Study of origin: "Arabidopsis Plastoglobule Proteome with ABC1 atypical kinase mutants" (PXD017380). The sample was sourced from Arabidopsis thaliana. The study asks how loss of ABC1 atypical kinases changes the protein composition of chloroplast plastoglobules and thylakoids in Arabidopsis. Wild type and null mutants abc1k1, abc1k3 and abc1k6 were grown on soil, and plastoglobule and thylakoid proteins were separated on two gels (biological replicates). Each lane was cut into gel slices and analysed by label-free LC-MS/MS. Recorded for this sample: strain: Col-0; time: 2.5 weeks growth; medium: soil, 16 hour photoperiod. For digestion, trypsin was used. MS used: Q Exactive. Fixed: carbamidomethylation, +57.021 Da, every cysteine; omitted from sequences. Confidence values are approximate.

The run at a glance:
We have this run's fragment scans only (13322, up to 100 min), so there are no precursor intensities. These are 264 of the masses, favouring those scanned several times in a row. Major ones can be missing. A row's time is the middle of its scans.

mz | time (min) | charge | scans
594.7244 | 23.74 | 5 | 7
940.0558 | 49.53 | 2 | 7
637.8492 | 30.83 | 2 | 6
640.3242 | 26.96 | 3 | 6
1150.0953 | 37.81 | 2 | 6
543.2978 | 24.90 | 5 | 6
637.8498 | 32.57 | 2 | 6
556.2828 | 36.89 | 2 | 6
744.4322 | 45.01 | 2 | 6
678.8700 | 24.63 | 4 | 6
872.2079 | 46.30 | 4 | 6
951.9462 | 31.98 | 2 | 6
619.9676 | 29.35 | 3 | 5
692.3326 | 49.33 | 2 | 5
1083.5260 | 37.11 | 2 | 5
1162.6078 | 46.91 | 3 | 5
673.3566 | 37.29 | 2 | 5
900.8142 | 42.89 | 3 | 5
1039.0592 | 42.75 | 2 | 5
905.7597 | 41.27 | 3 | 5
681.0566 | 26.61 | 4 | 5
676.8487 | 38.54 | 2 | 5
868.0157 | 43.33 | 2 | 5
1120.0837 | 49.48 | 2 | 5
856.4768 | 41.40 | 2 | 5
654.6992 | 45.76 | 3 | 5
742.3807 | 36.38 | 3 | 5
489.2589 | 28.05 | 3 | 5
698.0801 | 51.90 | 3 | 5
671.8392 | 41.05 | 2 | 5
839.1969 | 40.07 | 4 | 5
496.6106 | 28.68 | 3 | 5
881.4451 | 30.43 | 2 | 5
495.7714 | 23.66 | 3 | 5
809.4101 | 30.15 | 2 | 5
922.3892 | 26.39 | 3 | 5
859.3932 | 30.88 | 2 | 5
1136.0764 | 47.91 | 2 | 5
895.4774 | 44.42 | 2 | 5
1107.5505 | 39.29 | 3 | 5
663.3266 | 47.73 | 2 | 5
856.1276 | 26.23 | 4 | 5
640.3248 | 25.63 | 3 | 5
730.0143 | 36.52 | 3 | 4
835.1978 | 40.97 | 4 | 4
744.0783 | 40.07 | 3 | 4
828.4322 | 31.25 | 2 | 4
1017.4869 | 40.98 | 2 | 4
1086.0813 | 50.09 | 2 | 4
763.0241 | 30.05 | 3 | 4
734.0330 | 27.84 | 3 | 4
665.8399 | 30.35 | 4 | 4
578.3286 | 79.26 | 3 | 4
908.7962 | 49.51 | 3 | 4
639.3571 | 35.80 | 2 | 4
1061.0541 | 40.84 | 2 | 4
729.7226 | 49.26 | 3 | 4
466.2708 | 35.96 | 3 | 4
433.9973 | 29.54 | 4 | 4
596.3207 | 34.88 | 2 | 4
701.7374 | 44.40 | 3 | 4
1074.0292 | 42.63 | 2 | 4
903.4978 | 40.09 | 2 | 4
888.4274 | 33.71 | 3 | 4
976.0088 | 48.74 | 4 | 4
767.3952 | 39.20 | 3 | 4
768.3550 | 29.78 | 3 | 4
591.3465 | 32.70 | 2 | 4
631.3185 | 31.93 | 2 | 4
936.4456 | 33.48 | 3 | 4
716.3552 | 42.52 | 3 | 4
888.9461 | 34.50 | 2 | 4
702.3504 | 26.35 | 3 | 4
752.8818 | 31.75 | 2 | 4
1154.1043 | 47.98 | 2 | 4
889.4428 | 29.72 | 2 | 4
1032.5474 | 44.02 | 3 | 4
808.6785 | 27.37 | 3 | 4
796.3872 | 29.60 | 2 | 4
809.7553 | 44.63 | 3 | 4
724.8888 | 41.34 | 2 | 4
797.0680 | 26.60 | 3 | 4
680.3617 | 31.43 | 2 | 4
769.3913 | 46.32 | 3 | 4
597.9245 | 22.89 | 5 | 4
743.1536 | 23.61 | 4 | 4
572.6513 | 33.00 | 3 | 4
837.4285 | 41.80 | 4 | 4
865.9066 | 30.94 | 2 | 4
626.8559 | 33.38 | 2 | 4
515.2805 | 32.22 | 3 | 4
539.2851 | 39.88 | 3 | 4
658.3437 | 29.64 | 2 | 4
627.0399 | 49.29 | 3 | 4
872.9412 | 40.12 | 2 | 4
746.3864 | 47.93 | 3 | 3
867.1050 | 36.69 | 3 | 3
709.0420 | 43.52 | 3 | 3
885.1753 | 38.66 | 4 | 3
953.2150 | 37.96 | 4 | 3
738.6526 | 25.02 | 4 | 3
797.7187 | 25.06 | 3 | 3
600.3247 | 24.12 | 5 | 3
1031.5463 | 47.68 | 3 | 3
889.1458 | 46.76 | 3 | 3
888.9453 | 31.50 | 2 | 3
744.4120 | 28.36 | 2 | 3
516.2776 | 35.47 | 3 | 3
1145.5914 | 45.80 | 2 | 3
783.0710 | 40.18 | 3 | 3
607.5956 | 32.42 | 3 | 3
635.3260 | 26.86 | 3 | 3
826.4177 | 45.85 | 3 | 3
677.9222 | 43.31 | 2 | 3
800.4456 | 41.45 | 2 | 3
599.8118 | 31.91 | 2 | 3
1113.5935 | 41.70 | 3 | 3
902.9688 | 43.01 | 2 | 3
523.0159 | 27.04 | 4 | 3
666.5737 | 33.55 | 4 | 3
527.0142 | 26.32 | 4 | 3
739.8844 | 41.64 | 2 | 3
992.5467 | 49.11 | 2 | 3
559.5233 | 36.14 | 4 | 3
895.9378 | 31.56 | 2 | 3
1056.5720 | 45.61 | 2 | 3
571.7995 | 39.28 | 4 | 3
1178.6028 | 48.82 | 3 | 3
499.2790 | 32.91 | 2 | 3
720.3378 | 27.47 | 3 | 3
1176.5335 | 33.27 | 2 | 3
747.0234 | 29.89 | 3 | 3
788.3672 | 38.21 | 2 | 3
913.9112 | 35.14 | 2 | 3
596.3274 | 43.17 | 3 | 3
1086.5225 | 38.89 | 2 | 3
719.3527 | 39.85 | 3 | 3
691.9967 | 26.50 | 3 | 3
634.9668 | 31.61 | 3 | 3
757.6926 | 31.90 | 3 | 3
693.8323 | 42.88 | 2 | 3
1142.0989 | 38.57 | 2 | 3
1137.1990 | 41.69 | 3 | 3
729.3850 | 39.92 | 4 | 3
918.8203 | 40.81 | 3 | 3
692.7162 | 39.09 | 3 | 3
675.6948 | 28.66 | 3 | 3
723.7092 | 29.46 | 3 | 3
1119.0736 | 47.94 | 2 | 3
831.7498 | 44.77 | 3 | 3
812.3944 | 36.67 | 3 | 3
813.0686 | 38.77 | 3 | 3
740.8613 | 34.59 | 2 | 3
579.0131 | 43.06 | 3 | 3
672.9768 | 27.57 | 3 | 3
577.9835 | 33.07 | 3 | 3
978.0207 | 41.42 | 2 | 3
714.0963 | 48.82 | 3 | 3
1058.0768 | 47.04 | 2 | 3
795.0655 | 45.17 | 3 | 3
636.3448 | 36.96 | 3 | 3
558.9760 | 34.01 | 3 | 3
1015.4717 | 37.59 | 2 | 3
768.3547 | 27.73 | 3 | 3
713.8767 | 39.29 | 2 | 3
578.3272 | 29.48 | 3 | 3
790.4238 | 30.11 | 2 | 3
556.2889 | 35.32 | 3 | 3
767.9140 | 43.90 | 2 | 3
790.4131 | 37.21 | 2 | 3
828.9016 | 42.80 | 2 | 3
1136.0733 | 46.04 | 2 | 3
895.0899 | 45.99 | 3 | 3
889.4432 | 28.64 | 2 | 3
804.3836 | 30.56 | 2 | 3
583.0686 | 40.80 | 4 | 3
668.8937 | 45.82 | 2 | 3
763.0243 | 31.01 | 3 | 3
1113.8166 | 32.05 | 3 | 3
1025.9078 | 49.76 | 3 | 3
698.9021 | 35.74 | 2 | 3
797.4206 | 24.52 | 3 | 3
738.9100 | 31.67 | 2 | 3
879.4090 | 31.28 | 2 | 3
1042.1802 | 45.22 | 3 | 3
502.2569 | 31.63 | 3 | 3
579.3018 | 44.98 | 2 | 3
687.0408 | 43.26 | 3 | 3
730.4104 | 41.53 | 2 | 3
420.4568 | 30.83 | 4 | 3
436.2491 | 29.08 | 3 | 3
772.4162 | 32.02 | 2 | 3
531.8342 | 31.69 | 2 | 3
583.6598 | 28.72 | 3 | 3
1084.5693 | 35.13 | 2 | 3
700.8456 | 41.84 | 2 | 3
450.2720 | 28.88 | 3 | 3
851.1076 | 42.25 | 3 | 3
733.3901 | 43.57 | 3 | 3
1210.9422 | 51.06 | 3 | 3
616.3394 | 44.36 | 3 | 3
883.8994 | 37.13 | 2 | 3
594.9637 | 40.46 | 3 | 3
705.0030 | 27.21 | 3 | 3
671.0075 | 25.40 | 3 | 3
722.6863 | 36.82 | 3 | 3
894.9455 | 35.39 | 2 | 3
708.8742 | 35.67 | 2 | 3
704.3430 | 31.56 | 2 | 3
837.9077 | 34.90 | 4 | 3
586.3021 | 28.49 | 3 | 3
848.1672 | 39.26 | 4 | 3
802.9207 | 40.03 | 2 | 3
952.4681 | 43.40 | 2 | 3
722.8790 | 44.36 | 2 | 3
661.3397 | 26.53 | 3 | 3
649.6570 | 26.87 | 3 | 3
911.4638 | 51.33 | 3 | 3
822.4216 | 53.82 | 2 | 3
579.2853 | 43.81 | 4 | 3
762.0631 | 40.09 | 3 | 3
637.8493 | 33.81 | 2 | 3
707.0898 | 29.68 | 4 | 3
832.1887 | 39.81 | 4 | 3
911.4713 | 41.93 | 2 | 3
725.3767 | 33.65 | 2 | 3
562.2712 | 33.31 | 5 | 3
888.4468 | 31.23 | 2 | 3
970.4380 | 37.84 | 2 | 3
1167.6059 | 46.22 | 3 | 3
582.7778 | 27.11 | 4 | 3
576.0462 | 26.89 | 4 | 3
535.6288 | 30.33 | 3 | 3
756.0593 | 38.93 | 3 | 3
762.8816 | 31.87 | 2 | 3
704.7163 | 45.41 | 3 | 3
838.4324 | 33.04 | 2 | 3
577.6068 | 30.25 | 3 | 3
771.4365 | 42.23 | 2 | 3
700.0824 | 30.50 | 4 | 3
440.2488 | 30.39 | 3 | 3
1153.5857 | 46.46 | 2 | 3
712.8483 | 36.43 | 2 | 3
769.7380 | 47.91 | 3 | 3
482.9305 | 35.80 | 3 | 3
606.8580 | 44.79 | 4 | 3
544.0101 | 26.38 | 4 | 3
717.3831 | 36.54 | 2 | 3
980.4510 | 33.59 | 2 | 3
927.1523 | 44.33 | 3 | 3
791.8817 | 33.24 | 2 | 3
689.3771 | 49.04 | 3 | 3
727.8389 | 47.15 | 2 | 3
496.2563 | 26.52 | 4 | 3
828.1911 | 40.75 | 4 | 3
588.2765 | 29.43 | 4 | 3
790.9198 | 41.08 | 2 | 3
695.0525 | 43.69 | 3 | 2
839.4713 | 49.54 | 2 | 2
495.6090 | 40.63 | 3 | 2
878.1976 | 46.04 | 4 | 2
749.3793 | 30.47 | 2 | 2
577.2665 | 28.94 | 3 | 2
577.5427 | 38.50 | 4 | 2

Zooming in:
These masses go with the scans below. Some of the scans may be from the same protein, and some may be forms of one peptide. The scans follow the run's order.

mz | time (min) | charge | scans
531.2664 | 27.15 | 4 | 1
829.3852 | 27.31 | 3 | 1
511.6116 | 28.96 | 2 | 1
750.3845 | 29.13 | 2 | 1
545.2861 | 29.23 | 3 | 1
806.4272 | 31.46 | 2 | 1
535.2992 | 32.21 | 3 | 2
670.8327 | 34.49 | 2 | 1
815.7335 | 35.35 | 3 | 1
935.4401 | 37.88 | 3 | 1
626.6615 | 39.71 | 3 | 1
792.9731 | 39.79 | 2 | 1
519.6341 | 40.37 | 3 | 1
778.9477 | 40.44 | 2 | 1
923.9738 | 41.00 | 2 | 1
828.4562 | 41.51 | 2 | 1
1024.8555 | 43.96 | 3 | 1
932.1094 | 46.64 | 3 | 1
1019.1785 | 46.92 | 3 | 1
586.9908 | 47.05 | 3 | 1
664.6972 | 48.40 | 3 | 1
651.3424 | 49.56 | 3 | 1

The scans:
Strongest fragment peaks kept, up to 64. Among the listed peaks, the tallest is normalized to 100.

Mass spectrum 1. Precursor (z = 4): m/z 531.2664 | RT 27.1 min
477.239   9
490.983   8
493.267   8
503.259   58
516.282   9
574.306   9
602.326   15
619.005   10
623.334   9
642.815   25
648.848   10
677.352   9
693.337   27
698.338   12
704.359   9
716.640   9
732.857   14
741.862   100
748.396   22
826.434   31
Candidate sequences:
1. VNEPSIPTSAYHSHVPSSGR [90%]
Source protein: Auxilin-related protein 1 (AUXI1, Q9SU08) (or a close relative)
Assigned peaks:
m/z 503.259: y5
m/z 602.326: y6
m/z 642.815: y12^2
m/z 693.337: y13^2
m/z 732.857: y14-H2O^2
m/z 741.862: y14^2
m/z 826.434: y8

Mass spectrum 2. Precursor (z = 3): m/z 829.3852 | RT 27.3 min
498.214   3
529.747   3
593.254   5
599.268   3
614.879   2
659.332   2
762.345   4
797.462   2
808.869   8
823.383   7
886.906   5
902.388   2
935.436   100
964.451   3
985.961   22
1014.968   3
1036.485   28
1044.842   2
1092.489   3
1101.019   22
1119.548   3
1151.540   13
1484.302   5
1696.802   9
Candidate sequences:
1. SPTETTPGVGSAVEDRPPDSSEDR [90%]
Source protein: Sec-independent protein translocase protein TATC, chloroplastic (TATC, Q9SJV5)
Assigned peaks:
m/z 498.214: b5-H2O
m/z 529.747: y9^2
m/z 593.254: y5
m/z 599.268: b6-H2O
m/z 808.869: y15^2
m/z 823.383: p-H2O^3
m/z 886.906: y17^2
m/z 902.388: y8
m/z 935.436: y18^2
m/z 985.961: y19^2
m/z 1036.485: y20^2
m/z 1092.489: y21-NH3^2
m/z 1101.019: y21^2
m/z 1151.540: y22^2

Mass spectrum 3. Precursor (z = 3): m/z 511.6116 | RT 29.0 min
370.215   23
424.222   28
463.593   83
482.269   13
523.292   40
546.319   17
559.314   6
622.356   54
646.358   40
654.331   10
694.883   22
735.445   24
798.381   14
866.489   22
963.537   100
Candidate sequences:
1. SGPAEKPMIVVNYK [99%]
Source protein: Heat shock 70 kDa protein 3 (HSP70-3, O65719)
Assigned peaks:
m/z 424.222: y3
m/z 463.593: y12^3
m/z 482.269: y8^2
m/z 523.292: y4
m/z 546.319: y9^2
m/z 622.356: y5
m/z 646.358: y11^2
m/z 654.331: PAEKPM internal
m/z 694.883: y12^2
m/z 735.445: y6
m/z 798.381: b8
m/z 866.489: y7
m/z 963.537: y8

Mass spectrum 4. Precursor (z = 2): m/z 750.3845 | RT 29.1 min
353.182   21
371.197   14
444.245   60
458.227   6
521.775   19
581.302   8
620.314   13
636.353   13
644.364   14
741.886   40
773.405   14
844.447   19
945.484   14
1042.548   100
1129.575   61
Candidate sequences:
1. ELQSPTAESLPAEK [99%]
Source protein: Signal recognition particle subunit SRP68 (At5g61970, A0A654GEA1)
Assigned peaks:
m/z 353.182: b3-H2O
m/z 371.197: b3
m/z 444.245: y4
m/z 458.227: b4
m/z 521.775: y10^2
m/z 620.314: y12-H2O^2
m/z 644.364: y6
m/z 773.405: y7
m/z 844.447: y8
m/z 945.484: y9
m/z 1042.548: y10
m/z 1129.575: y11

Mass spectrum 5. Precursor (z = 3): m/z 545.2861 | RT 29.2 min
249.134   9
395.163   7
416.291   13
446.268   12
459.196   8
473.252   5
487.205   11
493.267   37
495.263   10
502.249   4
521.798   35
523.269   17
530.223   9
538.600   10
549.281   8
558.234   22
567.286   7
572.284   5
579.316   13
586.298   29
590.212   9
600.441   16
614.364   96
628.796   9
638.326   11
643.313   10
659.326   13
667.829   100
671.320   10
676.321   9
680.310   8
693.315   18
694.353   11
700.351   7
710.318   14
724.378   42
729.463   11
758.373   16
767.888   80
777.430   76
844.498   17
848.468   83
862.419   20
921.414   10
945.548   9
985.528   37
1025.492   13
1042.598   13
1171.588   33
Candidate sequences:
1. VSIYGEHAYPATVAR [99%]
Source protein: Actin-interacting protein 1-2 (AIP1-2, Q9LV35)
Assigned peaks:
m/z 446.268: y4
m/z 493.267: y9^2
m/z 549.281: y10-NH3^2
m/z 586.298: y11^2
m/z 614.364: y6
m/z 659.326: y12-NH3^2
m/z 667.829: y12^2
m/z 724.378: y13^2
m/z 767.888: y14^2
m/z 777.430: y7
m/z 848.468: y8
m/z 985.528: y9
m/z 1171.588: y11

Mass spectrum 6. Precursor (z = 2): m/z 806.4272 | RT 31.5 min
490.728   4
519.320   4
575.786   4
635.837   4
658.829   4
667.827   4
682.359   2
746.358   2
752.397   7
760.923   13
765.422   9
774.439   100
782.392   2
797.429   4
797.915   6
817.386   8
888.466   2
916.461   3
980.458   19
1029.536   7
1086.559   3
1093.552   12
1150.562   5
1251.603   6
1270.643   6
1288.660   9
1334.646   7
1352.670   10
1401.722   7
Candidate sequences:
1. M(+15.99)REIAEAYLGTTIK [99%]
Source protein: Heat shock 70 kDa protein 3 (HSP70-3, O65719)
Assigned peaks:
m/z 490.728: b8^2
m/z 519.320: y5
m/z 575.786: b10^2
m/z 667.827: b12-H2O^2
m/z 682.359: b6-CH4SO
m/z 746.358: b6
m/z 797.429: p-H2O^2
m/z 797.915: p-NH3^2
m/z 817.386: b7
m/z 916.461: b8-CH4SO
m/z 980.458: b8
m/z 1086.559: b10-CH4SO
m/z 1093.552: b9
m/z 1150.562: b10
m/z 1251.603: b11
m/z 1288.660: b12-CH4SO
m/z 1334.646: b12-H2O
m/z 1352.670: b12

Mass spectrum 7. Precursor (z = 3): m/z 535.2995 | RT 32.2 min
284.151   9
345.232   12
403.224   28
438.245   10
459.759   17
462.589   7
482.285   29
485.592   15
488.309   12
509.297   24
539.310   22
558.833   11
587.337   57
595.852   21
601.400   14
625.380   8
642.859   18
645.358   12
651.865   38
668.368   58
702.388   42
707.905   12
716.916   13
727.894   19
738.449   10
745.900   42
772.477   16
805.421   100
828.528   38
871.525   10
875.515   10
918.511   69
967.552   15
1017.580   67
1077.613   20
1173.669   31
Candidate sequences:
1. LSTEGVVIHWHGIR [99%]
Source protein: L-ascorbate oxidase (AAO, Q8LPL3)
Assigned peaks:
m/z 345.232: y3
m/z 403.224: y6^2
m/z 459.759: y7^2
m/z 482.285: y4
m/z 509.297: y8^2
m/z 558.833: y9^2
m/z 587.337: y10^2
m/z 642.859: y11-H2O^2
m/z 651.865: y11^2
m/z 668.368: y5
m/z 702.388: y12^2
m/z 745.900: y13^2
m/z 805.421: y6
m/z 918.511: y7
m/z 1017.580: y8
m/z 1173.669: y10

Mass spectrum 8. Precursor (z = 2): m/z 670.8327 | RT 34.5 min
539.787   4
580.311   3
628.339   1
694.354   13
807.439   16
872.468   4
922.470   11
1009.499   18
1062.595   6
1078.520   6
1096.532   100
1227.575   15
Candidate sequences:
1. LMSSDINELYR [99%]
Source protein: DNA-directed RNA polymerase subunit beta' (rpoC1, P56763)
Assigned peaks:
m/z 580.311: y4
m/z 694.354: y5
m/z 807.439: y6
m/z 922.470: y7
m/z 1009.499: y8
m/z 1078.520: y9-H2O
m/z 1096.532: y9
m/z 1227.575: y10

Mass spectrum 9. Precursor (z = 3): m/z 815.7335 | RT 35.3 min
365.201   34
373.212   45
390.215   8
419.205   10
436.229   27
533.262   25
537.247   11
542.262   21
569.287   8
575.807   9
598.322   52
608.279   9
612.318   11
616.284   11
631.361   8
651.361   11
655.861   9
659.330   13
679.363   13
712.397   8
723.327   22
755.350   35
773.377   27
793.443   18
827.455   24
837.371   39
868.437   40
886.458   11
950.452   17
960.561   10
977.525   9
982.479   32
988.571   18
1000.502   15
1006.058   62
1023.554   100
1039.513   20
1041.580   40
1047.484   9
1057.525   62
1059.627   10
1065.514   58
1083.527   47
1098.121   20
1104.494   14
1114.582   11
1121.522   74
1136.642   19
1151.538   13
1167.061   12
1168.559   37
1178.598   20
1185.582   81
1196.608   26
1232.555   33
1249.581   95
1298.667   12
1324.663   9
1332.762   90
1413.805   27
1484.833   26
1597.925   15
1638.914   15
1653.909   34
Candidate sequences:
1. FLGHNGEINTIQGNLNWM(+15.99)QSR [99%]
Source protein: Ferredoxin-dependent glutamate synthase 1, chloroplastic/mitochondrial (GLU1, Q9ZNZ7)
Assigned peaks:
m/z 390.215: y3
m/z 533.262: b10-H2O^2
m/z 537.247: y4
m/z 542.262: b10^2
m/z 569.287: b5
m/z 616.284: y10-H2O^2
m/z 659.330: y5-CH4SO
m/z 723.327: y5
m/z 755.350: b7
m/z 773.377: y6-CH4SO
m/z 837.371: y6
m/z 868.437: b8
m/z 886.458: y7-CH4SO
m/z 950.452: y7
m/z 982.479: b9
m/z 1000.502: y8-CH4SO
m/z 1057.525: y9-CH4SO
m/z 1065.514: b10-H2O
m/z 1083.527: b10
m/z 1104.494: y9-NH3
m/z 1121.522: y9
m/z 1178.598: b11-H2O
m/z 1185.582: y10-CH4SO
m/z 1196.608: b11
m/z 1232.555: y10-NH3
m/z 1249.581: y10
m/z 1298.667: y11-CH4SO
m/z 1324.663: b12
Likely interfering peptide: NHLAPFLPSHPVIPTGGIPQPEK [z=3] - y3 373.212, b4 436.229, y5 598.322, b7 793.443, b9 977.525, y10 1023.554, b10 1114.582, y11 1136.642, y13 1332.762, y16 1653.909

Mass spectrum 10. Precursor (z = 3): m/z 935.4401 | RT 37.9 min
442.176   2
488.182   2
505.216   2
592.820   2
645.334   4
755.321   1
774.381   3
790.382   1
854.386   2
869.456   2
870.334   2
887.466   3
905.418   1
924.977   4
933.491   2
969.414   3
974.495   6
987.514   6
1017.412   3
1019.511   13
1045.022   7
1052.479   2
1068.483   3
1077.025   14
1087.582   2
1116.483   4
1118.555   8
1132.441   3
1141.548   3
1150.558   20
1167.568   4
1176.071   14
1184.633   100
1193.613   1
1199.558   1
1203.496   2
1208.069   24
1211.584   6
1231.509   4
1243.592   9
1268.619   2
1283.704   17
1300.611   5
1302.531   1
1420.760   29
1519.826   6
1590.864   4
Candidate sequences:
1. GFNADFDGDQM(+15.99)AVHVPLSLEAQAEAR [99%]
Source protein: DNA-directed RNA polymerase subunit beta' (rpoC1, P56763)
Assigned peaks:
m/z 488.182: b5-NH3
m/z 592.820: y11^2
m/z 645.334: y6
m/z 774.381: y7
m/z 869.456: y16^2
m/z 887.466: y8
m/z 924.977: y17-NH3^2
m/z 933.491: y17^2
m/z 974.495: y9
m/z 987.514: y19-CH4SO^2
m/z 1019.511: y19^2
m/z 1045.022: y20-CH4SO^2
m/z 1077.025: y20^2
m/z 1087.582: y10
m/z 1118.555: y21-CH4SO^2
m/z 1141.548: y21-H2O^2
m/z 1150.558: y21^2
m/z 1176.071: y22-CH4SO^2
m/z 1184.633: y11
m/z 1199.558: y22-NH3^2
m/z 1208.069: y22^2
m/z 1243.592: y23^2
m/z 1268.619: y24-CH4SO^2
m/z 1283.704: y12
m/z 1300.611: y24^2
m/z 1420.760: y13
m/z 1519.826: y14
m/z 1590.864: y15

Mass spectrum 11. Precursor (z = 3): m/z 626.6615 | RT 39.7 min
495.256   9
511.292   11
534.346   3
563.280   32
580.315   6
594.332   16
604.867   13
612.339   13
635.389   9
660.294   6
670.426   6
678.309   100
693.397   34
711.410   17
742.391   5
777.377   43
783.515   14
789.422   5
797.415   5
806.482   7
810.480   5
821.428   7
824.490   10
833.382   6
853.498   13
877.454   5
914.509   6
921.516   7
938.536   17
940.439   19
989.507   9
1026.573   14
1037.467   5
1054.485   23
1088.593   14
Candidate sequences:
1. TPQALTVINYVDATESR [99%]
Source protein: L-ascorbate oxidase (AAO, Q8LPL3)
Assigned peaks:
m/z 511.292: b5
m/z 563.280: y5
m/z 594.332: b6-H2O
m/z 612.339: b6
m/z 660.294: y6-H2O
m/z 678.309: y6
m/z 693.397: b7-H2O
m/z 711.410: b7
m/z 777.377: y7
m/z 806.482: b8-H2O
m/z 824.490: b8
m/z 921.516: b9-NH3
m/z 938.536: b9
m/z 940.439: y8
m/z 1037.467: y9-NH3
m/z 1054.485: y9

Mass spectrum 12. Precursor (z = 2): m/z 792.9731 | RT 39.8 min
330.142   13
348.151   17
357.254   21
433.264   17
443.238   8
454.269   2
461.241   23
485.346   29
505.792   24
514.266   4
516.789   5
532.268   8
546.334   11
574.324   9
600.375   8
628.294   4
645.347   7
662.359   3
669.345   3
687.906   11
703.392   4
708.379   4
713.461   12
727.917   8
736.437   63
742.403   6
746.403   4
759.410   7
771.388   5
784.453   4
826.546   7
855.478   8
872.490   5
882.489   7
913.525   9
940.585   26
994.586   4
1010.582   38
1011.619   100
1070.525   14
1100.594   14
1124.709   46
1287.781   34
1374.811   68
Candidate sequences:
1. LPSYIANLLDKPLK [99%]
Source protein: DNA-directed RNA polymerase subunit beta' (rpoC1, P56763)
Assigned peaks:
m/z 357.254: y3
m/z 443.238: b4-H2O
m/z 454.269: LDKP internal
m/z 461.241: b4
m/z 485.346: y4
m/z 546.334: a5
m/z 574.324: b5
m/z 600.375: y5
m/z 687.906: y12^2
m/z 713.461: y6
m/z 727.917: y13-NH3^2
m/z 736.437: y13^2
m/z 759.410: b7
m/z 784.453: p-NH3^2
m/z 826.546: y7
m/z 855.478: b8-NH3
m/z 872.490: b8
m/z 940.585: y8
m/z 994.586: y9-NH3
m/z 1011.619: y9
m/z 1100.594: b10
m/z 1124.709: y10
m/z 1287.781: y11
m/z 1374.811: y12

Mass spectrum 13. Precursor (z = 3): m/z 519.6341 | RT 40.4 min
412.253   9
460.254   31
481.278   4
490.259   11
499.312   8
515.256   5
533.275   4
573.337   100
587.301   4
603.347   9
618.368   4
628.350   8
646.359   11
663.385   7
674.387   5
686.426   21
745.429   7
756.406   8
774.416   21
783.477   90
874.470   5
Candidate sequences:
1. LGIQSFQPILVEGR [90%]
Source protein: DNA-directed RNA polymerase subunit beta' (rpoC1, P56763)
Assigned peaks:
m/z 412.253: b4
m/z 460.254: y4
m/z 481.278: b5-H2O
m/z 573.337: y5
m/z 618.368: a6
m/z 628.350: b6-H2O
m/z 646.359: b6
m/z 686.426: y6
m/z 756.406: b7-H2O
m/z 774.416: b7
m/z 783.477: y7

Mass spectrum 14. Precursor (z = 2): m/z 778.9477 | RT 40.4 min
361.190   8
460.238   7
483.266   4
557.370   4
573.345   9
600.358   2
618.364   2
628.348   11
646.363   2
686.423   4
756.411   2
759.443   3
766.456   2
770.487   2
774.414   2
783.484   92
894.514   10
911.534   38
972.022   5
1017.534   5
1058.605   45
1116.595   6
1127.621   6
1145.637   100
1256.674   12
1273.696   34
Same neutral mass as scan 13, at another charge and at about the same time. The peaks in common include scan 13's b6, b7, y5, y6 and y7.
Candidate sequences:
1. LGIQSFQPILVEGR [99%]
Source protein: DNA-directed RNA polymerase subunit beta' (rpoC1, P56763)
Assigned peaks:
m/z 361.190: y3
m/z 573.345: y5
m/z 618.364: a6
m/z 628.348: b6-H2O
m/z 646.363: b6
m/z 686.423: y6
m/z 756.411: b7-H2O
m/z 766.456: y7-NH3
m/z 774.414: b7
m/z 783.484: y7
m/z 894.514: y8-NH3
m/z 911.534: y8
m/z 1058.605: y9
m/z 1127.621: y10-H2O
m/z 1145.637: y10
m/z 1256.674: y11-NH3
m/z 1273.696: y11

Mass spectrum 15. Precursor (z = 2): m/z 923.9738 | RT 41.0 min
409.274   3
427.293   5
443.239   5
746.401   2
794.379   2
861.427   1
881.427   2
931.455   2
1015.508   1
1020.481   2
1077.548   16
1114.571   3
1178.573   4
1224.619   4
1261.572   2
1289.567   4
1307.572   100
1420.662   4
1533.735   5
Candidate sequences: no confident match

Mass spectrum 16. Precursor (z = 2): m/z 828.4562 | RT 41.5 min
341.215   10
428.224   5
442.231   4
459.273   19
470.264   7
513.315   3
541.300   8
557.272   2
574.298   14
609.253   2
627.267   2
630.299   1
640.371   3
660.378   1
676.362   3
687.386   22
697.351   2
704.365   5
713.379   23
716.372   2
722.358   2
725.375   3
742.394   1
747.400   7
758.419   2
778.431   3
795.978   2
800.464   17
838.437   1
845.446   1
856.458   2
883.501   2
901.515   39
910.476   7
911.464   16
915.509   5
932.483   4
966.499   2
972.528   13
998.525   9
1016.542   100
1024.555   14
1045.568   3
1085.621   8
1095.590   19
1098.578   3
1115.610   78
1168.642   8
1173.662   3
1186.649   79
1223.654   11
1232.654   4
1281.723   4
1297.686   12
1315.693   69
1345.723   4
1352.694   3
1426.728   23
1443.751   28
Candidate sequences:
1. LVQEAVDTLLDNGIR [99%]
Source protein: DNA-directed RNA polymerase subunit beta' (rpoC1, P56763)
Assigned peaks:
m/z 459.273: y4
m/z 470.264: b4
m/z 541.300: b5
m/z 557.272: y5-NH3
m/z 574.298: y5
m/z 640.371: b6
m/z 687.386: y6
m/z 713.379: y13-H2O^2
m/z 800.464: y7
m/z 838.437: b8-H2O
m/z 883.501: y8-H2O
m/z 901.515: y8
m/z 998.525: y9-H2O
m/z 1016.542: y9
m/z 1098.578: y10-NH3
m/z 1115.610: y10
m/z 1168.642: y11-H2O
m/z 1186.649: y11
m/z 1297.686: y12-H2O
m/z 1315.693: y12
m/z 1426.728: y13-NH3
m/z 1443.751: y13
Likely interfering peptide: IITHPNFNGNTLDNDIMLIKLSSPATLNSR [z=4] - y7 758.419, y9 932.483, y10 1045.568, y11 1173.662

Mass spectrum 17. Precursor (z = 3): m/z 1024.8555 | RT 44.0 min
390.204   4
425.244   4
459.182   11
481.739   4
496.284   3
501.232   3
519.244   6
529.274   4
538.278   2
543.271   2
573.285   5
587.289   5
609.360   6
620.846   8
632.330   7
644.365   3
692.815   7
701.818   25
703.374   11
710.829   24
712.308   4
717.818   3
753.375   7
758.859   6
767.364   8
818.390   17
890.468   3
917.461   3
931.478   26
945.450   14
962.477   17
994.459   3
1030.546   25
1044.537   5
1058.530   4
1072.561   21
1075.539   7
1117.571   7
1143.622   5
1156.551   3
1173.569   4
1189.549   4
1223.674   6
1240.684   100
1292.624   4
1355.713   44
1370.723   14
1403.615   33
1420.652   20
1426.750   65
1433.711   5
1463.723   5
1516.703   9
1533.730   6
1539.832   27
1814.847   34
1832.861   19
Candidate sequences:
1. QEVHTNGPVLDDDILADPLVIDAIENEK [50%]
2. QEVHTNGPVLDDDIIADPLVIDAIENEK [50%]
These differ only by I and L, which have the same mass.
Source protein: Ferredoxin-dependent glutamate synthase 1, chloroplastic/mitochondrial (GLU1, Q9ZNZ7)
Assigned peaks (first sequence):
m/z 390.204: y3
m/z 425.244: PVLD internal
m/z 481.739: b9^2
m/z 501.232: y4-H2O
m/z 519.244: y4
m/z 529.274: b10-H2O^2
m/z 538.278: b10^2
m/z 587.289: b11-NH3^2
m/z 609.360: PLVIDA internal
m/z 620.846: y11^2
m/z 632.330: y5
m/z 701.818: b13-H2O^2
m/z 703.374: y6
m/z 710.829: b13^2
m/z 758.859: b14-NH3^2
m/z 767.364: b14^2
m/z 818.390: y7
m/z 931.478: y8
m/z 945.450: b9-NH3
m/z 962.477: b9
m/z 1030.546: y9
m/z 1058.530: b10-NH3
m/z 1143.622: y10
m/z 1173.569: b11-NH3
m/z 1223.674: y11-NH3
m/z 1240.684: y11
m/z 1355.713: y12
m/z 1403.615: b13-NH3
m/z 1420.652: b13
m/z 1426.750: y13
m/z 1463.723: b27^2
m/z 1516.703: b14-NH3
m/z 1533.730: b14
m/z 1539.832: y14
m/z 1814.847: b17-H2O
m/z 1832.861: b17

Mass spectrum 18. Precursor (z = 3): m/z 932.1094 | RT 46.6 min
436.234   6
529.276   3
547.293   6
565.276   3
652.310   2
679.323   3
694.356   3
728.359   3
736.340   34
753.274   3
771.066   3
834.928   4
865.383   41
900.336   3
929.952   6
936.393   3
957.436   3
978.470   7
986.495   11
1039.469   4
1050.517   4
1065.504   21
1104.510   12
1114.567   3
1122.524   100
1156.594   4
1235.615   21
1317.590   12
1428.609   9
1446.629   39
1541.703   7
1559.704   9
Candidate sequences:
1. FVGSGVFGSNSYDELIGSLEGNEGFGR [99%]
Source protein: Alpha-glucan phosphorylase 1 (PHS1, Q9LIB2)
Assigned peaks:
m/z 436.234: y4
m/z 529.276: b6-H2O
m/z 547.293: b6
m/z 565.276: y5
m/z 679.323: y6
m/z 694.356: b7
m/z 736.340: y7
m/z 865.383: y8
m/z 978.470: y9
m/z 1065.504: y10
m/z 1104.510: y11-H2O
m/z 1122.524: y11
m/z 1235.615: y12
m/z 1317.590: b13
m/z 1428.609: b14-H2O
m/z 1446.629: b14
m/z 1541.703: b15-H2O
m/z 1559.704: b15

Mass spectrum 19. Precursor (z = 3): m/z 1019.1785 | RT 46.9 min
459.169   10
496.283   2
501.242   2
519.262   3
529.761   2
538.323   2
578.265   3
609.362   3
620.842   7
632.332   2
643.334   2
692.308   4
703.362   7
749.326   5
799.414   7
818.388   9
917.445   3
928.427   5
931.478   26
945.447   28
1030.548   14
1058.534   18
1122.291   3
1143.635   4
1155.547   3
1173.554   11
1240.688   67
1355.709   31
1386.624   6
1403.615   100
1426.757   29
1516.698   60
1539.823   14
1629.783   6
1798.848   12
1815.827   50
Candidate sequences:
1. (-17.03)-QEVHTNGPVLDDDILADPLVIDAIENEK [50%]
2. (-17.03)-QEVHTNGPVLDDDIIADPLVIDAIENEK [50%]
These differ only by I and L, which have the same mass.
Source protein: Ferredoxin-dependent glutamate synthase 1, chloroplastic/mitochondrial (GLU1, Q9ZNZ7)
Assigned peaks (first sequence):
m/z 529.761: b10^2
m/z 538.323: PLVID internal
m/z 578.265: b5
m/z 609.362: PLVIDA internal
m/z 620.842: y11^2
m/z 632.332: y5
m/z 692.308: b6
m/z 703.362: y6
m/z 749.326: b7
m/z 818.388: y7
m/z 928.427: b9-NH3
m/z 931.478: y8
m/z 945.447: b9
m/z 1030.548: y9
m/z 1058.534: b10
m/z 1143.635: y10
m/z 1155.547: b11-H2O
m/z 1173.554: b11
m/z 1240.688: y11
m/z 1355.709: y12
m/z 1403.615: b13
m/z 1426.757: y13
m/z 1516.698: b14
m/z 1539.823: y14
m/z 1629.783: b15
m/z 1798.848: b17-NH3
m/z 1815.827: b17

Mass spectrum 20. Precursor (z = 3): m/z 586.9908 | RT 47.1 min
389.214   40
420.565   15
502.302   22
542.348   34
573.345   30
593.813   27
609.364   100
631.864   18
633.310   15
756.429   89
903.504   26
Candidate sequences:
1. FLQLAPGEFFFTTLK [90%]
Source protein: Sec-independent protein translocase protein TATC, chloroplastic (TATC, Q9SJV5)
Assigned peaks:
m/z 389.214: b3
m/z 502.302: b4
m/z 573.345: b5
m/z 593.813: y10^2
m/z 609.364: y5
m/z 756.429: y6
m/z 903.504: y7

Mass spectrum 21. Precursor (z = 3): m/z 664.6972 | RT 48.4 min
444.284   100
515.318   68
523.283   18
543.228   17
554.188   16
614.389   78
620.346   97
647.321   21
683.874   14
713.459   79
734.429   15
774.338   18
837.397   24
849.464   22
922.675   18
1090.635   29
Candidate sequences:
1. FYNPISDIESLVVAPISK [60%]
2. something unlisted [40%]
Source protein: Probable pre-mRNA-splicing factor ATP-dependent RNA helicase DEAH9 (At4g18465, F4JRJ6), if the peptide is right
Assigned peaks:
m/z 444.284: y4
m/z 515.318: y5
m/z 614.389: y6
m/z 713.459: y7

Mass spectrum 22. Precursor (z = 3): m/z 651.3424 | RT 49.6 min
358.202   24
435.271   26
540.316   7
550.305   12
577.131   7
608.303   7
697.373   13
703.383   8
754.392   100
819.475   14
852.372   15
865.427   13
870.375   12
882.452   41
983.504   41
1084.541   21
Candidate sequences:
1. YSIPLFFTTQGFDIFR [90%]
Source protein: DNA-directed RNA polymerase subunit beta' (rpoC1, P56763)
Assigned peaks:
m/z 435.271: y3
m/z 550.305: y4
m/z 697.373: y5
m/z 703.383: b6-H2O
m/z 754.392: y6
m/z 865.427: y7-NH3
m/z 882.452: y7
m/z 983.504: y8
m/z 1084.541: y9

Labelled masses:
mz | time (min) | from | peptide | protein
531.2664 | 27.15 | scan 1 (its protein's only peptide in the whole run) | VNEPSIPTSAYHSHVPSSGR | AUXI1 (or a close relative) (rests on one peptide)
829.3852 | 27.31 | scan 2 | SPTETTPGVGSAVEDRPPDSSEDR | TATC
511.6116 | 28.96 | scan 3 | SGPAEKPMIVVNYK | HSP70-3
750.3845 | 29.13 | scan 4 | ELQSPTAESLPAEK | Signal recognition particle subunit SRP68 (A0A654GEA1)
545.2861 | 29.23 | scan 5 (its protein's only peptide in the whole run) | VSIYGEHAYPATVAR | AIP1-2 (rests on one peptide)
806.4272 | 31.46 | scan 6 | M(+15.99)REIAEAYLGTTIK | HSP70-3
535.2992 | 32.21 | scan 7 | LSTEGVVIHWHGIR | AAO
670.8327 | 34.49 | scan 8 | LMSSDINELYR | rpoC1
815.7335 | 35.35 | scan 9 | FLGHNGEINTIQGNLNWM(+15.99)QSR | GLU1
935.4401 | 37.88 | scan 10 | GFNADFDGDQM(+15.99)AVHVPLSLEAQAEAR | rpoC1
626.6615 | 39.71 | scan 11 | TPQALTVINYVDATESR | AAO
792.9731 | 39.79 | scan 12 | LPSYIANLLDKPLK | rpoC1
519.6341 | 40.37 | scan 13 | LGIQSFQPILVEGR | rpoC1
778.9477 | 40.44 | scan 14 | LGIQSFQPILVEGR | rpoC1
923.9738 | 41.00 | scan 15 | unknown | -
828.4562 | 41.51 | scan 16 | LVQEAVDTLLDNGIR | rpoC1
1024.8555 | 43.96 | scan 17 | QEVHTNGPVLDDDILADPLVIDAIENEK (I or L uncertain) | GLU1
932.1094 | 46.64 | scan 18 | FVGSGVFGSNSYDELIGSLEGNEGFGR | PHS1
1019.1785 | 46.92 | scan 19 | (-17.03)-QEVHTNGPVLDDDILADPLVIDAIENEK (I or L uncertain) | GLU1
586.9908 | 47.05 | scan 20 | FLQLAPGEFFFTTLK | TATC
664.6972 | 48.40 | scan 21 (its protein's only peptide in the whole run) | FYNPISDIESLVVAPISK (uncertain) | At4g18465, if the peptide is right (rests on one peptide)
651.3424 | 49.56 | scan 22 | YSIPLFFTTQGFDIFR | rpoC1

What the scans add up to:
- Scans 2 and 20: 2 peptides of Sec-independent protein translocase protein TATC, chloroplastic (TATC, Q9SJV5). These scans cover residues 67-90 and 160-174 of its 340 residues.
- Scans 3 and 6: 2 peptides of Heat shock 70 kDa protein 3 (HSP70-3, O65719). These scans cover residues 99-112 and 131-144 of its 649 residues.
- Scans 7 and 11: 2 peptides of L-ascorbate oxidase (AAO, Q8LPL3). These scans cover residues 72-85 and 308-324 of its 573 residues.
- Scans 8, 10, 12, 13, 14, 16 and 22: 6 peptides of DNA-directed RNA polymerase subunit beta' (rpoC1, P56763). These scans cover residues 122-135, 173-188, 287-297, 327-341, 461-474 and 485-510 of its 680 residues.
- Scans 9, 17 and 19: 2 peptides of Ferredoxin-dependent glutamate synthase 1, chloroplastic/mitochondrial (GLU1, Q9ZNZ7). These scans cover residues 333-353 and 1338-1365 of its 1622 residues.